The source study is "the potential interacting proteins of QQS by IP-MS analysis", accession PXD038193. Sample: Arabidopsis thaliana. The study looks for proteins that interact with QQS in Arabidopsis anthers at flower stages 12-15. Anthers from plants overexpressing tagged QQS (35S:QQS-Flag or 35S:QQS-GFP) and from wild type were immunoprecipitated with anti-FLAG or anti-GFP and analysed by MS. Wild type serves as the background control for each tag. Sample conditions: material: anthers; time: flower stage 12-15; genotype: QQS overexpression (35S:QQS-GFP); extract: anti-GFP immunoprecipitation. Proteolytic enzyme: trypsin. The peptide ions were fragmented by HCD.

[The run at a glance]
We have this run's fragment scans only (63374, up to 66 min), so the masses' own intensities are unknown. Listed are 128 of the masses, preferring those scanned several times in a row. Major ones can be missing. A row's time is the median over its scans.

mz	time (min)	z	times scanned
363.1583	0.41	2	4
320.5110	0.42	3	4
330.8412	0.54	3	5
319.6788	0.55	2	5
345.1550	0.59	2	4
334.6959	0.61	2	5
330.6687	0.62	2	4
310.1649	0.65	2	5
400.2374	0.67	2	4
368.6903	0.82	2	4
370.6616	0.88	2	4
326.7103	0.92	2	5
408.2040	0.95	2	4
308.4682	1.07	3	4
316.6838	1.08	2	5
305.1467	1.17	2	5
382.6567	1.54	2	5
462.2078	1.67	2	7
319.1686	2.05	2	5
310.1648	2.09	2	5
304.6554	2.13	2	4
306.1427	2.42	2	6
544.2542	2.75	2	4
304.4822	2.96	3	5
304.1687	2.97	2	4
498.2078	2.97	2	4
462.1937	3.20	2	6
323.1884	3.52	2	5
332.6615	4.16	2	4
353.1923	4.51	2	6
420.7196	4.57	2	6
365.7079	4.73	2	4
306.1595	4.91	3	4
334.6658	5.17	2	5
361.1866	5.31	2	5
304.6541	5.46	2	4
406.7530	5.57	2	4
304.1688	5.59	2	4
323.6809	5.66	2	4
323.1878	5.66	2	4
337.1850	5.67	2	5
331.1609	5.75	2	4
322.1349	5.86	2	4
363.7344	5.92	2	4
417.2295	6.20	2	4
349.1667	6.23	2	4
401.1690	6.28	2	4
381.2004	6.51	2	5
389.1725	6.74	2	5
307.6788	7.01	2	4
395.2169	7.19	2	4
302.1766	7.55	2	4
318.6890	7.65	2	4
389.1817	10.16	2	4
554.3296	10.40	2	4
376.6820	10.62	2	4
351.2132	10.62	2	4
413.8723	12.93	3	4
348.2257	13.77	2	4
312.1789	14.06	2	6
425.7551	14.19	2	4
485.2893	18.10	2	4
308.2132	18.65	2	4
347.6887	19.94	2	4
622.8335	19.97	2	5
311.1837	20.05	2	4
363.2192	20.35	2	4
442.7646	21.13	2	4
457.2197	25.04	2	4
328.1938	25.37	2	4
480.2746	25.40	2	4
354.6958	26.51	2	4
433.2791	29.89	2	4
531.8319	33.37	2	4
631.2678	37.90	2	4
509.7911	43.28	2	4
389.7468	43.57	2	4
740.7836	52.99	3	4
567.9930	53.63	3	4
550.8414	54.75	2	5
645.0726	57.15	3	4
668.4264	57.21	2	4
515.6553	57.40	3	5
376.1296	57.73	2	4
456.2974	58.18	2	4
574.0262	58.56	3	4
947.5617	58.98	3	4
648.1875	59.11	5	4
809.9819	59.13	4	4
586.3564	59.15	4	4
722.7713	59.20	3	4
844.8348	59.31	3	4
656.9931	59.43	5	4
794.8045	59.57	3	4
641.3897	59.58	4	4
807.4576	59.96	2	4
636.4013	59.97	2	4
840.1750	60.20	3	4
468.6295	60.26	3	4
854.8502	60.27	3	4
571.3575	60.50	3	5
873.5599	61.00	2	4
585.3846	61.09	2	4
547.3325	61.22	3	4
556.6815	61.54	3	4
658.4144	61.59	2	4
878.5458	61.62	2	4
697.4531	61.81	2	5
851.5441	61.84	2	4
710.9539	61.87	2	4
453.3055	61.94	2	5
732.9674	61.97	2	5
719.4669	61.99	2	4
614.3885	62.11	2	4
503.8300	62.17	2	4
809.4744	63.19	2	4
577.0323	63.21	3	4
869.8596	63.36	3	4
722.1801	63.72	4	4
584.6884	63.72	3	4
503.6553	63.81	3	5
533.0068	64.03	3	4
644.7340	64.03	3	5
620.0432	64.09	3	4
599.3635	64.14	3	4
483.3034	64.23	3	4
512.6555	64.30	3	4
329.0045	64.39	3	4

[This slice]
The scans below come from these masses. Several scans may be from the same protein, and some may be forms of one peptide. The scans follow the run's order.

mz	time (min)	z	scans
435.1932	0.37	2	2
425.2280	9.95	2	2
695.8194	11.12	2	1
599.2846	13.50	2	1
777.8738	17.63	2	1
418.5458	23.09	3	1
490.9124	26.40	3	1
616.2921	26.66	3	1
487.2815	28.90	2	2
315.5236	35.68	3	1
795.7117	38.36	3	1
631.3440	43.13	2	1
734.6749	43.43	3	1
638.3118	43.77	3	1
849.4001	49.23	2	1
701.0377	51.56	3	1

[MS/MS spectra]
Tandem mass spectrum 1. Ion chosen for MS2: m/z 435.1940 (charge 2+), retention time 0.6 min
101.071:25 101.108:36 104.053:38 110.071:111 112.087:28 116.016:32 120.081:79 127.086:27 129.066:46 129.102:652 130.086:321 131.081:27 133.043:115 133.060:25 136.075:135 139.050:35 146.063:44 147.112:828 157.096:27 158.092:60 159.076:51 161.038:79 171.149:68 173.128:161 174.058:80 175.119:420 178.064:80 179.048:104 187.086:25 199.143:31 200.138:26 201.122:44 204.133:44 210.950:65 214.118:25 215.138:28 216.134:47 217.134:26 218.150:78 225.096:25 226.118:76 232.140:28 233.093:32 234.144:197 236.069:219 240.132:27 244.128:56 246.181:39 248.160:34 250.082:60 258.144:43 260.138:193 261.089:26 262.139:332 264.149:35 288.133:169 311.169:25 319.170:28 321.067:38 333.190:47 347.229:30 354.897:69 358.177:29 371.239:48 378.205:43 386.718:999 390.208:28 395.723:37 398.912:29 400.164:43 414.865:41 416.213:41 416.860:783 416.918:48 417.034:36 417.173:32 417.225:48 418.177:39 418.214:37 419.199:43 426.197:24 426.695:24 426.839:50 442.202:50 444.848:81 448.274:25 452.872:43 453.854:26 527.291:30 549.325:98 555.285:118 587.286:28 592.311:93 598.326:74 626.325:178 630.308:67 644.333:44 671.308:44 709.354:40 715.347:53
Identified fragments:
101.11	K immonium
129.10	y1-H2O
130.09	y1-NH3
133.04	a1
147.11	y1
246.18	y2
321.07	b2
347.23	y3
448.27	y4
549.33	y5
709.35	y6
Candidates:
  C[+57.0215]C[+57.0215]TTTVK (confidence 0.90)

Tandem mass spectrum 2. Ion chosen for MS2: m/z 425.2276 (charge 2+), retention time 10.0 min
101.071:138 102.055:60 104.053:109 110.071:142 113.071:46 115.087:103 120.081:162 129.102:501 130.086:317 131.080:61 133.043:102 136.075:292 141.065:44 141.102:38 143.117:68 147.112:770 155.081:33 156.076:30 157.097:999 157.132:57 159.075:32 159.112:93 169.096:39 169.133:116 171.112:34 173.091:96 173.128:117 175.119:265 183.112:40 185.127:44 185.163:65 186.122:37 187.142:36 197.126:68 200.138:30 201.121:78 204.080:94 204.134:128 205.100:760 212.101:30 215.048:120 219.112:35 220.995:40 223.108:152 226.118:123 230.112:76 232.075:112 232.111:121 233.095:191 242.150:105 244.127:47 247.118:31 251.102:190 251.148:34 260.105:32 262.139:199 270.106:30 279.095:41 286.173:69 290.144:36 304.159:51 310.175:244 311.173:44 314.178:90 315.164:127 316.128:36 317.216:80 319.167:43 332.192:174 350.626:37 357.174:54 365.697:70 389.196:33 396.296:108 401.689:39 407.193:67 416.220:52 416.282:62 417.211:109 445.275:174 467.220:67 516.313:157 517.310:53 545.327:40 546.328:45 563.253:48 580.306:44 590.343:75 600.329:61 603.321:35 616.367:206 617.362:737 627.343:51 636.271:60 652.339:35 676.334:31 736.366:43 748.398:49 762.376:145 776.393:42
Identified fragments:
101.07	Q immonium
104.05	M immonium
129.10	y1-H2O
130.09	y1-NH3
147.11	y1
186.12	y2-H2O
204.13	y2
205.10	a2
233.10	b2
286.17	int(TAL)
315.16	y3-NH3
332.19	y3
365.70	y7-H2O²⁺
416.22	precursor-H2O²⁺
445.28	y4
516.31	y5
600.33	y6-NH3
617.36	y6
748.40	y7
Candidates:
  TMTALQGK (confidence 0.99)

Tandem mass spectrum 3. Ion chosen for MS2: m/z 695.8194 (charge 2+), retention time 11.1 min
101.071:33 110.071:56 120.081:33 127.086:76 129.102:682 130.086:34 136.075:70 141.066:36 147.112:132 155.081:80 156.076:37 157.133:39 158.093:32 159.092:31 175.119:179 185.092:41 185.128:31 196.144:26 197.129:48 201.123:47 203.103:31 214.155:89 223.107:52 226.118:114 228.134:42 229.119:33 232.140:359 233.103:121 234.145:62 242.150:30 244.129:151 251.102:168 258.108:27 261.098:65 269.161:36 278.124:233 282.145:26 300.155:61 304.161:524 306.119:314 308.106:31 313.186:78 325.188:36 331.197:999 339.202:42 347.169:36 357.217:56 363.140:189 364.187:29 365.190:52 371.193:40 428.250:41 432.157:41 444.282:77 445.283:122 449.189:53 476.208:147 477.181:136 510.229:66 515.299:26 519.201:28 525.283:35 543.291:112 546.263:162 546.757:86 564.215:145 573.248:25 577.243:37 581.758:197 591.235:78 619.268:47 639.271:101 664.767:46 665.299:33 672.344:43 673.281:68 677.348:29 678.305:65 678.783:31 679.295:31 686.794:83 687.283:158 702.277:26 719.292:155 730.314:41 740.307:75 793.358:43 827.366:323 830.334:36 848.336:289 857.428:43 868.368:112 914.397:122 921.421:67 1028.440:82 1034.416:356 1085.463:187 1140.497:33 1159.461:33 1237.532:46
Identified fragments:
101.07	Q immonium
158.09	y1-NH3
159.09	W immonium
175.12	y1
201.12	a2
229.12	b2
304.16	y2
339.20	b3-H2O
476.21	y4
515.30	a4
525.28	b4-H2O
543.29	b4
573.25	y9-NH3²⁺
581.76	y9²⁺
591.24	y5
639.27	y10²⁺
719.29	y6
848.34	y7
1034.42	y8
Candidates:
  LDKWEQDGDER (confidence 0.99)

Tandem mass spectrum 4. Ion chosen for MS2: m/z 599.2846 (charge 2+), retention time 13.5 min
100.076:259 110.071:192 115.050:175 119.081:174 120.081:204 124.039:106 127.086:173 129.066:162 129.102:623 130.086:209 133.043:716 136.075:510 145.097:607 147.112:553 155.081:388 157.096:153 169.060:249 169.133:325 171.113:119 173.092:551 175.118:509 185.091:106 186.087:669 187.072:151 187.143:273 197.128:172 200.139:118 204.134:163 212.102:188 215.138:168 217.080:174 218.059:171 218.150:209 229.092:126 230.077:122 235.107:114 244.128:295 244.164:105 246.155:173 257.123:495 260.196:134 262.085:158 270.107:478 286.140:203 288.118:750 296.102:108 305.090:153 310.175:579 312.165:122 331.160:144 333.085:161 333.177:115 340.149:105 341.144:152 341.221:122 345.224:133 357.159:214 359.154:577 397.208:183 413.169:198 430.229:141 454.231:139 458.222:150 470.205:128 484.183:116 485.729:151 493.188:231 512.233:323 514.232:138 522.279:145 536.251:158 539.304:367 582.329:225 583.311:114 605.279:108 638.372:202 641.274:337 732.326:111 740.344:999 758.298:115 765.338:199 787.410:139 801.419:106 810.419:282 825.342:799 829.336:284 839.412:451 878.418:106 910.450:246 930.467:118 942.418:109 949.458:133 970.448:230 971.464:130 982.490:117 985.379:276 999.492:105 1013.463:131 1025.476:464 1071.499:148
Identified fragments:
129.10	y1-H2O
130.09	y1-NH3
136.08	Y immonium
145.10	a2
147.11	y1
155.08	b2-H2O
173.09	b2
270.11	b3-H2O
286.14	int(DAV)
288.12	b3
310.18	y2
331.16	a4
341.14	b4-H2O
359.15	b4
430.23	a5
458.22	b5
512.23	y4
641.27	y5
740.34	y6
839.41	y7
910.45	y8
1025.48	y9
Candidates:
  ATDAVVESDYK (confidence 0.99)

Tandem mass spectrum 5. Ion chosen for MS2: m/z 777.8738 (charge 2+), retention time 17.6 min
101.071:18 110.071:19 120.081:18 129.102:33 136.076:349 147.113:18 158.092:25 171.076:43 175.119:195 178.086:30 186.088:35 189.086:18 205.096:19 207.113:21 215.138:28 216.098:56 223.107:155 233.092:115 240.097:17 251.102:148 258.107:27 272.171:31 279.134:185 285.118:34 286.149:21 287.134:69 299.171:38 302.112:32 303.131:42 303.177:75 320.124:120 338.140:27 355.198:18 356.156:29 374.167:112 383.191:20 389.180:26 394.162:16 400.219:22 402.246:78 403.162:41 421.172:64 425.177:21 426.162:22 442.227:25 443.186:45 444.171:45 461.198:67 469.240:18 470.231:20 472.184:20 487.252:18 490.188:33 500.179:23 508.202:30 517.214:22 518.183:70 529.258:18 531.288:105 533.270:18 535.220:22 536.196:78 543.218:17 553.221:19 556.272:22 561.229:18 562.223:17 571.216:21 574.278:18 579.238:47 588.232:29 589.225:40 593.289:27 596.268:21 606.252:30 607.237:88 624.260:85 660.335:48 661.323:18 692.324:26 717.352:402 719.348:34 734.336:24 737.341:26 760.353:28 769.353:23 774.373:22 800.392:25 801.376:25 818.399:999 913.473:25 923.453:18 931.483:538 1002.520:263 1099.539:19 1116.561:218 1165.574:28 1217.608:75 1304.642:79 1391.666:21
Identified fragments:
101.07	Q immonium
136.08	Y immonium
158.09	y1-NH3
171.08	int(ST-H2O)
175.12	y1
186.09	int(NA)
189.09	int(ST)
215.14	int(IT)
216.10	int(TN)
223.11	a2
233.09	b2-H2O
251.10	b2
285.12	int(STN-H2O)
286.15	y2-NH3
287.13	int(TNA)
299.17	int(NAI)
303.13	int(STN)
303.18	y2
320.12	b3-H2O
374.17	int(STNA)
400.22	int(TNAI)
402.25	y3
421.17	b4-H2O
531.29	y4
536.20	b5-NH3
553.22	b5
596.27	a6
606.25	b6-H2O
607.24	b6-NH3
624.26	b6
660.34	y5
717.35	y6
737.34	b7
769.35	precursor-NH3²⁺
800.39	y7-H2O
801.38	y7-NH3
818.40	y7
913.47	y8-H2O
931.48	y8
1002.52	y9
1099.54	y10-NH3
1116.56	y10
1217.61	y11
1304.64	y12
1391.67	y13
Candidates:
  YSSTNAITGEEVQR (confidence 0.99)

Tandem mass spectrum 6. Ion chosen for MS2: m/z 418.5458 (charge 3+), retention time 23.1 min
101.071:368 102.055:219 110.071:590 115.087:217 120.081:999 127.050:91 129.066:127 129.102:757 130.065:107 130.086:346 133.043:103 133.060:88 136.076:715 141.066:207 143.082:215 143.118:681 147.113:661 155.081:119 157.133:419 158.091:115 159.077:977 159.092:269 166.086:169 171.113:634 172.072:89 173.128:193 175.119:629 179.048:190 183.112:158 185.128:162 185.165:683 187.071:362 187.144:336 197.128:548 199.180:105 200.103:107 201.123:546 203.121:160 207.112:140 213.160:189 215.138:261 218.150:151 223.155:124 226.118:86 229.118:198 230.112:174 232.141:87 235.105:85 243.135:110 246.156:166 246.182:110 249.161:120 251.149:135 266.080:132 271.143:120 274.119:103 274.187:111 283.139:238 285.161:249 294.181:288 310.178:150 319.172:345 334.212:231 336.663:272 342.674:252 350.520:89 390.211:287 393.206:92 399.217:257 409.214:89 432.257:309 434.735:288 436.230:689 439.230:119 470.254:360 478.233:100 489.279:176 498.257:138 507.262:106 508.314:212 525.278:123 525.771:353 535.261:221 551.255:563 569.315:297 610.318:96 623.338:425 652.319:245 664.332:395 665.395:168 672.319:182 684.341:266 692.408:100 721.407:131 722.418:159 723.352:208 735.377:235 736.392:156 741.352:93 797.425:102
Identified fragments:
101.07	Q immonium
110.07	H immonium
158.09	y1-NH3
159.08	a2
175.12	y1
187.07	b2
232.14	y2
285.16	y5²⁺
319.17	y3
342.67	y6²⁺
390.21	y7-H2O²⁺
399.22	y7²⁺
432.26	y4
434.74	y8²⁺
470.25	y9²⁺
525.28	y10-H2O²⁺
525.77	y10-NH3²⁺
569.32	y5
684.34	y6
797.43	y7
Candidates:
  DAQAALDHLSGR (confidence 0.99)

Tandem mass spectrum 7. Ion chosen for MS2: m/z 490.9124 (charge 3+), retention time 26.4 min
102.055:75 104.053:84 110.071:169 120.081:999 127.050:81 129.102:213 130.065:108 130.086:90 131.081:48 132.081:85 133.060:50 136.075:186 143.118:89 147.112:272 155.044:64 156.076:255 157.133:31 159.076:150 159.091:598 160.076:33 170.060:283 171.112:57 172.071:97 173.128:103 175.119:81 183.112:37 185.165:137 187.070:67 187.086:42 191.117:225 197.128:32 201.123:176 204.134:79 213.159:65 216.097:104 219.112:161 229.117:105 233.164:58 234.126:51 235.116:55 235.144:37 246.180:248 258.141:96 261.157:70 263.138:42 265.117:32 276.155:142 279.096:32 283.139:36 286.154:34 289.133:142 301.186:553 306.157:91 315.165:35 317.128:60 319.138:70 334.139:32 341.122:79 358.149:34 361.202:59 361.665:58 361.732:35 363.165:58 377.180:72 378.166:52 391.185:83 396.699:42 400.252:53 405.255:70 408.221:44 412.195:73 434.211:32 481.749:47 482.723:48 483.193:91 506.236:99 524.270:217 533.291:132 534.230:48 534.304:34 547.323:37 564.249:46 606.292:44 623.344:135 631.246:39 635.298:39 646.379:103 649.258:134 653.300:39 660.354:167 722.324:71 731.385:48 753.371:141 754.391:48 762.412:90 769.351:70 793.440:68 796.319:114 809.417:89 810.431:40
Identified fragments:
102.06	E immonium
110.07	H immonium
120.08	F immonium
129.10	y1-H2O
130.09	y1-NH3
147.11	y1
187.09	y3-H2O²⁺
216.10	int(SAG)
235.12	b2
258.14	y2-H2O
276.16	y2
361.67	b7-H2O²⁺
363.17	int(GFSA)
391.19	y3
506.24	b5
635.30	b6-H2O
653.30	b6
660.35	y6
722.32	b7-H2O
731.39	y7
Candidates:
  HPVDGFSAGLVDEK (confidence 0.99)

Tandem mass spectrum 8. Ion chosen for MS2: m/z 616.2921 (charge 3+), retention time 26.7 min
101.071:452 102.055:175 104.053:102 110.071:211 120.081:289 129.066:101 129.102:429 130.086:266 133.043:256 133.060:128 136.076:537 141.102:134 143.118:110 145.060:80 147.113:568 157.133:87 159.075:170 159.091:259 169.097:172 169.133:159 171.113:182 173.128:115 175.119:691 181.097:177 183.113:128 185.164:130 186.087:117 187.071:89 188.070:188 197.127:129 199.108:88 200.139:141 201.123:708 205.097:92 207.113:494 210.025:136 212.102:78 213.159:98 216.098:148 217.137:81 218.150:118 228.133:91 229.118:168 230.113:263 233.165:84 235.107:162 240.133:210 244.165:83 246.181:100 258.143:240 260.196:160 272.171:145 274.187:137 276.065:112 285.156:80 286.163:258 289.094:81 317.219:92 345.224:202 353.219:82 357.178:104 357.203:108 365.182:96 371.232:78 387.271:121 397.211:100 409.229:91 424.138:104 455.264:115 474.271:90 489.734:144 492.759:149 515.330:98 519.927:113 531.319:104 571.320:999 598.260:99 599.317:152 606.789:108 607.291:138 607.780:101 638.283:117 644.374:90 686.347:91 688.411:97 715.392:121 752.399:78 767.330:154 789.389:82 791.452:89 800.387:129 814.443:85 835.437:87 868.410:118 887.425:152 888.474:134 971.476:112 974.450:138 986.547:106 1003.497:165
Identified fragments:
101.07	Q immonium
102.06	E immonium
133.04	C(cam) immonium
143.12	a2
171.11	b2
175.12	y1
240.13	b3-H2O
258.14	b3
286.16	y5²⁺
345.22	y3
353.22	b4-H2O
371.23	b4
397.21	int(PEGL)
474.27	y4
571.32	y5
686.35	y6
800.39	y7
887.43	y8
974.45	y9
Candidates:
  IGSLVDC[+57.0215]QSSNDPEGLR (confidence 0.99)

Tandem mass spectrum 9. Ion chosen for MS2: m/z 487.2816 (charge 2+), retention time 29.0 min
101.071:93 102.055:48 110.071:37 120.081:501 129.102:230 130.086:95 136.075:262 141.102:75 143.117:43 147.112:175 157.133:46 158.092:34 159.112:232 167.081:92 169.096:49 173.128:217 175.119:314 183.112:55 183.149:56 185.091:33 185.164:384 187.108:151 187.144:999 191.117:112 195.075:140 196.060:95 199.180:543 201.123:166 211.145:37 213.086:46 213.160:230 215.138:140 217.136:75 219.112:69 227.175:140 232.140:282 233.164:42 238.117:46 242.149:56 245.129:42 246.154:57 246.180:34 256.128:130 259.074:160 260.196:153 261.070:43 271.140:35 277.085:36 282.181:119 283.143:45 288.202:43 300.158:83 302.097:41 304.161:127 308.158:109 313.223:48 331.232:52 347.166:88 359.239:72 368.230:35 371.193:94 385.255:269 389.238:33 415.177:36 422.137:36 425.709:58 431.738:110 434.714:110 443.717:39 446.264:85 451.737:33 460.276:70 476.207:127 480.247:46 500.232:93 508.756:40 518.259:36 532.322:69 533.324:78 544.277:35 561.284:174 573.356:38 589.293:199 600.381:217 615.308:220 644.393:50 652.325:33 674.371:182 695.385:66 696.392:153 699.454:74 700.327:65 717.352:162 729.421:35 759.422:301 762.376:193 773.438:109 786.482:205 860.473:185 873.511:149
Identified fragments:
102.06	E immonium
129.10	y1-H2O
130.09	y1-NH3
147.11	y1
187.14	a2
215.14	b2
260.20	y2
389.24	y3
460.28	y4
573.36	y5
644.39	y6
759.42	y7
Candidates:
  TIDAIAEIK (confidence 0.99)

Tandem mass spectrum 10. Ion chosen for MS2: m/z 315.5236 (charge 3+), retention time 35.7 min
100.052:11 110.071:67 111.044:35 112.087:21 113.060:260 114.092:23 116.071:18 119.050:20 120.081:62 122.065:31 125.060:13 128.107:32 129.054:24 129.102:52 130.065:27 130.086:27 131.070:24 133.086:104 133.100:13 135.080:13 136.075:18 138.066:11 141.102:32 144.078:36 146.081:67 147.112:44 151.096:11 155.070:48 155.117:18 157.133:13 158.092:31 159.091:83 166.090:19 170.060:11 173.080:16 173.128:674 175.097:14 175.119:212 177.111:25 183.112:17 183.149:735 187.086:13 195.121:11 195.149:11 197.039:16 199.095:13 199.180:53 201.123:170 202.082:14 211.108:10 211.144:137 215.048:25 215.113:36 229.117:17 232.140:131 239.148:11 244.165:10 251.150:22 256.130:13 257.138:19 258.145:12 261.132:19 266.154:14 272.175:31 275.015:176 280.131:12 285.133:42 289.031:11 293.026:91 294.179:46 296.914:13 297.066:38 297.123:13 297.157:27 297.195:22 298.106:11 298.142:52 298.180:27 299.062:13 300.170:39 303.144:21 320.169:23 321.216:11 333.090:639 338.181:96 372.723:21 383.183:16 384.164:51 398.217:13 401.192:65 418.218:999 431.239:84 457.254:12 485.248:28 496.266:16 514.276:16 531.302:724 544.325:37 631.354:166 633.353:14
Identified fragments:
110.07	H immonium
120.08	F immonium
129.10	y1-H2O
130.09	y1-NH3
147.11	y1
173.13	a2
183.11	b2-H2O
201.12	b2
294.18	y2
372.72	y6²⁺
431.24	y3
544.33	y4
631.35	y5
Candidates:
  SLISLHFK (confidence 0.90)

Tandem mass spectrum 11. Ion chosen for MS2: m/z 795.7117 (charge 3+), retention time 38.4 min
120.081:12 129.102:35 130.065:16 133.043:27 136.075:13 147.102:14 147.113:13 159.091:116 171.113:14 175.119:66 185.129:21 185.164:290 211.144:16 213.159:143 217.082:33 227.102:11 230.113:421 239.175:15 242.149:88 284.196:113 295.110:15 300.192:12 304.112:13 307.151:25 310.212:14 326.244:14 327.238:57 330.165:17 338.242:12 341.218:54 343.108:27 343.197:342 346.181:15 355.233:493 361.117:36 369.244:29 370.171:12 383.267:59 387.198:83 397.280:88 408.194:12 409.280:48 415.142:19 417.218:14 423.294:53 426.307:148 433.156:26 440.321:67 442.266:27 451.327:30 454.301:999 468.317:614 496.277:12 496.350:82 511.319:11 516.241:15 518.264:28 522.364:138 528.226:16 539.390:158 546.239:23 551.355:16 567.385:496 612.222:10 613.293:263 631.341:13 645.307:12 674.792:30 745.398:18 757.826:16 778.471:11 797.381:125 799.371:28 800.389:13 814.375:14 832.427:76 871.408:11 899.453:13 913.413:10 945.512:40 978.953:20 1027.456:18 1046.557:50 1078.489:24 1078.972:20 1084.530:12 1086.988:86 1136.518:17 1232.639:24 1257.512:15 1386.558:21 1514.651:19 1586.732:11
Identified fragments:
159.09	W immonium
175.12	y1
185.16	a2
213.16	b2
300.19	b3
307.15	y5²⁺
370.17	y3-NH3
387.20	y3
516.24	y4
613.29	y5
645.31	b6
757.83	y12²⁺
799.37	y6
814.38	y13²⁺
913.41	y7
978.95	y16²⁺
1027.46	y8
1086.99	y18²⁺
1136.52	y19²⁺
1257.51	y10
1386.56	y11
1514.65	y12
Candidates:
  IVSESEILKEDDNNWPEPDR (confidence 0.99)

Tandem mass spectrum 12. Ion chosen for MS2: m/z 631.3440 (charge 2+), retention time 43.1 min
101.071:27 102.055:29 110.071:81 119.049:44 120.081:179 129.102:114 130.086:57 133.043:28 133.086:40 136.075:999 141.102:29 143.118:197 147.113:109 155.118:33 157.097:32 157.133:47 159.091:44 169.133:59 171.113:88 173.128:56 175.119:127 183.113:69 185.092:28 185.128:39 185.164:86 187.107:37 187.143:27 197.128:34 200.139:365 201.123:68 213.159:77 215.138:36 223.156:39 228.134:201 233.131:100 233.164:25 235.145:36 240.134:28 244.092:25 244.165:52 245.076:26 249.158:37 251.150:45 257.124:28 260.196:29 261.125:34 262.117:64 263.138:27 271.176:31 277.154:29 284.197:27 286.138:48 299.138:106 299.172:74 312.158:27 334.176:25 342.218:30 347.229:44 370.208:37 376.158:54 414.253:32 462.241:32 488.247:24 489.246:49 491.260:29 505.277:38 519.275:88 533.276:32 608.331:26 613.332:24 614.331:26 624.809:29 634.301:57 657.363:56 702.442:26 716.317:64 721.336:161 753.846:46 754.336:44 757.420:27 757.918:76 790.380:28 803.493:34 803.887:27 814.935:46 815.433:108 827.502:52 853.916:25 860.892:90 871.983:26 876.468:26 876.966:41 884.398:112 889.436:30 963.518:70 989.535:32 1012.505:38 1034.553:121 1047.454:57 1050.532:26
Identified fragments:
102.06	E immonium
129.10	y1-H2O
130.09	y1-NH3
133.04	C(cam) immonium
147.11	y1
200.14	a2
228.13	b2
260.20	y2
271.18	a3
299.17	b3
702.44	y6
803.49	y7
963.52	y8
1034.55	y9
Candidates:
  NLAC[+57.0215]TSLELLK (confidence 0.99)

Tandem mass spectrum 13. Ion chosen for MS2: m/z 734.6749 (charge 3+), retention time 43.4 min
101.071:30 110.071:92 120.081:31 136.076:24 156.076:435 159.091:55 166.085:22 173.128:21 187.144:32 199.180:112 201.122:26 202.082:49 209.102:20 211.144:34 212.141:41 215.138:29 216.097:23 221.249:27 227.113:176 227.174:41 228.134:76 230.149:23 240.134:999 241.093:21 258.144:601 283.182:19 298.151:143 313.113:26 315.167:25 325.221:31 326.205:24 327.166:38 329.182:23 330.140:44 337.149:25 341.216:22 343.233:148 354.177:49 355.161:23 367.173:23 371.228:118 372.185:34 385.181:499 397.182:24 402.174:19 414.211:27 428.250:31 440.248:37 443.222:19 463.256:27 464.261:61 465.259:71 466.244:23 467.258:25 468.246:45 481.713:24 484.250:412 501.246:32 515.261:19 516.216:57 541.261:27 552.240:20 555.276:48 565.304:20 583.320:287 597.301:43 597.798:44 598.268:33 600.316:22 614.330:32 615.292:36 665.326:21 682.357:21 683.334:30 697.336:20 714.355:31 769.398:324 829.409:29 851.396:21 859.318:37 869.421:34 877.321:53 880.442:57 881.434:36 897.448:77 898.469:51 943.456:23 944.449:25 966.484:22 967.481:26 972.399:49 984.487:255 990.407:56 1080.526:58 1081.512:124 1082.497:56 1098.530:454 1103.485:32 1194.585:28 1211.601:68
Identified fragments: none
Candidates: unassigned

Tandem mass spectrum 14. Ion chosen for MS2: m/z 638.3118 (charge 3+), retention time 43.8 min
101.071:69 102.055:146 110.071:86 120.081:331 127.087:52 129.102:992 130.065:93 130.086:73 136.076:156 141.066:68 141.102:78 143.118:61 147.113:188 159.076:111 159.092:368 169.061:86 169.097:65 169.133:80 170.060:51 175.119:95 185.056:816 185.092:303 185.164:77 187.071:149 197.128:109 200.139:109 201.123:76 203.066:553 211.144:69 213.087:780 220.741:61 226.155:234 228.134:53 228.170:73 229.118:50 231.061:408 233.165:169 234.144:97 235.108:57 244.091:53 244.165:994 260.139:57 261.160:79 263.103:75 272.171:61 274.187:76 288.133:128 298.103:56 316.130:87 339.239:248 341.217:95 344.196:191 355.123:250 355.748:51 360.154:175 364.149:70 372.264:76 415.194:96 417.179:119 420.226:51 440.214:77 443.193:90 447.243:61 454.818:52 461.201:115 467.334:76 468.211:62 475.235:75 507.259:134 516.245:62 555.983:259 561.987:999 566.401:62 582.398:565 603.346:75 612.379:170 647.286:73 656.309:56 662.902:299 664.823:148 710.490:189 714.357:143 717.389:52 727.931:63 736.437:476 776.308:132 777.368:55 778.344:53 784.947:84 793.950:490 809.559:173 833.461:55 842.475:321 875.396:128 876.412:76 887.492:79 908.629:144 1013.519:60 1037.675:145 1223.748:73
Identified fragments:
101.07	Q immonium
102.06	a1
110.07	H immonium
129.10	y1-H2O
130.09	y1-NH3
147.11	y1
159.08	a2
159.09	W immonium
169.06	b2-H2O
187.07	b2
234.14	y2
298.10	b3-H2O
355.12	b4-H2O
420.23	y3
468.21	b5-H2O
507.26	y8²⁺
656.31	y10-NH3²⁺
664.82	y10²⁺
714.36	y11²⁺
875.40	b15-NH3²⁺
1013.52	y8
Candidates:
  EGEGLVWEHVQQTWSK (confidence 0.90)
Probably co-isolated: DDPDFTWEVVKPLKPK [z=3] - b2 231.06, y2 244.17, y5 582.40, y6 710.49, y7 809.56, y8 908.63, y9 1037.68, y10 1223.75

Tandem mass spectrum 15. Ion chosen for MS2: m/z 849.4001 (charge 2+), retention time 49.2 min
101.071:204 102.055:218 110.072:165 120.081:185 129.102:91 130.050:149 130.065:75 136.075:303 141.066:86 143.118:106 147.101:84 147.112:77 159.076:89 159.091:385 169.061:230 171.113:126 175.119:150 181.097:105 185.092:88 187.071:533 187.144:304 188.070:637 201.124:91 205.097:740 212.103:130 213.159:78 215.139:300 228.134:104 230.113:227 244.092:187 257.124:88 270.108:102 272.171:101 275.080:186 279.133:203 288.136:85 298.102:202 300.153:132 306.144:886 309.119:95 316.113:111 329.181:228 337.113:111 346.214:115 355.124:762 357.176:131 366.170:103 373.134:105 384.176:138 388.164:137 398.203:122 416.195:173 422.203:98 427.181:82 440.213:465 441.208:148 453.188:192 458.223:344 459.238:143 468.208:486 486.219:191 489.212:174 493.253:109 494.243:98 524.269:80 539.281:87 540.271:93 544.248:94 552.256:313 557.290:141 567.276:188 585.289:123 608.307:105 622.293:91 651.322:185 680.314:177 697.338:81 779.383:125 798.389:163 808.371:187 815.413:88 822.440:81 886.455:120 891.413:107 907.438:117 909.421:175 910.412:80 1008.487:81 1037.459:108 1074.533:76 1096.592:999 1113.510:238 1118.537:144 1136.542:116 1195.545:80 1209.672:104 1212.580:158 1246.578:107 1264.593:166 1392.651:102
Against scan 14, the neutral mass is about 215.13 Da lighter. Shared peaks include scan 14's b2. Shifted by that mass: scan 14's y3 to 205.10 (y1 here), y8 to 798.39 (y6 here).
Identified fragments:
101.07	Q immonium
102.06	a1
110.07	H immonium
159.08	a2
159.09	W immonium
169.06	b2-H2O
187.07	b2
205.10	y1
244.09	int(GEG)
288.14	y2-H2O
298.10	b3-H2O
300.15	int(EGL)
306.14	y2
316.11	b3
355.12	b4-H2O
357.18	int(GEGL)
373.13	b4
416.20	y3-H2O
453.19	int(WEH)
458.22	a5
468.21	b5-H2O
486.22	b5
493.25	int(HVQQ)
544.25	y4-H2O
552.26	int(VWEH)
557.29	a6
567.28	b6-H2O
585.29	b6
798.39	y6
909.42	y7-H2O
910.41	y7-NH3
1037.46	b9
1113.51	y8
1136.54	b10
1195.55	y9-NH3
1212.58	y9
1246.58	b11-H2O
1264.59	b11
1392.65	b12
Candidates:
  EGEGLVWEHVQQTW (confidence 0.99)

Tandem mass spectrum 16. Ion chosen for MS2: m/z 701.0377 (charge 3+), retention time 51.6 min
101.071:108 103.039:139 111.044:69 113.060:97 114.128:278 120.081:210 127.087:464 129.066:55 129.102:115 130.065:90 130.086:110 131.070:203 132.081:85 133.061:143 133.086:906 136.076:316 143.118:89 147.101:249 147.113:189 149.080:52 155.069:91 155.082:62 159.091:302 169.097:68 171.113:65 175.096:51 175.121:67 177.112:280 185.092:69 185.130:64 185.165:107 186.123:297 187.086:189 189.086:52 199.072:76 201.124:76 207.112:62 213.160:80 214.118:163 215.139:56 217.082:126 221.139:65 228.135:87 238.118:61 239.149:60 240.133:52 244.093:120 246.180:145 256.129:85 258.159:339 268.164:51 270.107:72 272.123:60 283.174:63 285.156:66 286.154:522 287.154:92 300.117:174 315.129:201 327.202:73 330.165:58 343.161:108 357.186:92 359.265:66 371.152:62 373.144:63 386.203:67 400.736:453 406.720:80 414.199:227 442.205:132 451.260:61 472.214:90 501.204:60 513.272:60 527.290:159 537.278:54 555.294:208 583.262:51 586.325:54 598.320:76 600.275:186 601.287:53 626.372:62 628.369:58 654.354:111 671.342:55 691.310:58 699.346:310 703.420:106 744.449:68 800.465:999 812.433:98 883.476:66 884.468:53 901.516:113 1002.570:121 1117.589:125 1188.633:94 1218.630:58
Identified fragments:
101.07	Q immonium
129.10	y1-H2O
130.09	y1-NH3
147.11	y1
159.09	W immonium
238.12	int(TPG-H2O)
246.18	y2
256.13	int(TPG)
258.16	a2
286.15	b2
315.13	int(ADQ)
343.16	int(DQV)
357.19	b3
359.27	y3
400.74	y7²⁺
414.20	int(ADQV)
442.21	int(PGTW)
451.26	y8²⁺
472.21	b4
555.29	int(PGTWI)
583.26	b5-NH3
600.28	b5
628.37	y5-H2O
699.35	b6
703.42	y6
800.47	y7
812.43	b7
883.48	b8
901.52	y8
1002.57	y9
1117.59	y10
1218.63	y11
Candidates:
  VWADQVLATDTTPGTWIVK (confidence 0.99)

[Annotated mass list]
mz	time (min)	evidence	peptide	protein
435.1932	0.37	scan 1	C[+57.0215]C[+57.0215]TTTVK	SPP2 (or a close relative)
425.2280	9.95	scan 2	TMTALQGK	CCT3
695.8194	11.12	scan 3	LDKWEQDGDER	SPP2
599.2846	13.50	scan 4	ATDAVVESDYK	FRO1
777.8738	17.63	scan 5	YSSTNAITGEEVQR	IPMS1
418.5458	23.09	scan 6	DAQAALDHLSGR	WAV2
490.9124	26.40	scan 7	HPVDGFSAGLVDEK	UBC7 (or a close relative)
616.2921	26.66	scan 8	IGSLVDC[+57.0215]QSSNDPEGLR	MAGO
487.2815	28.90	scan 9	TIDAIAEIK	WAV2
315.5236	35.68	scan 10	SLISLHFK	MAGO
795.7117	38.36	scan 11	IVSESEILKEDDNNWPEPDR	MAGO
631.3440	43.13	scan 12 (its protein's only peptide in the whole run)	NLAC[+57.0215]TSLELLK	ATXR2 (rests on one peptide)
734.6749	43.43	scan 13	unassigned	-
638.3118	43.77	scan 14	EGEGLVWEHVQQTWSK	SPP2
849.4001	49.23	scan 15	EGEGLVWEHVQQTW	SPP2
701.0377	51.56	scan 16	VWADQVLATDTTPGTWIVK	SPP2

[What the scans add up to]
- Scans 1, 3, 14, 15 and 16: 5 peptides of Probable sucrose-phosphatase 2 (SPP2, Q9SJ66). These scans cover residues 353-382, 384-390 and 395-410 of its 422 residues. 1 of the peptides could also come from a close relative.
- Scans 6 and 9: 2 peptides of Alpha/beta hydrolase domain-containing protein WAV2 (WAV2, Q8RXP6). These scans cover residues 134-145 and 224-232 of its 308 residues.
- Scans 8, 10 and 11: 3 peptides of Protein mago nashi homolog (MAGO, O23676). These scans cover residues 67-86, 108-124 and 139-146 of its 150 residues.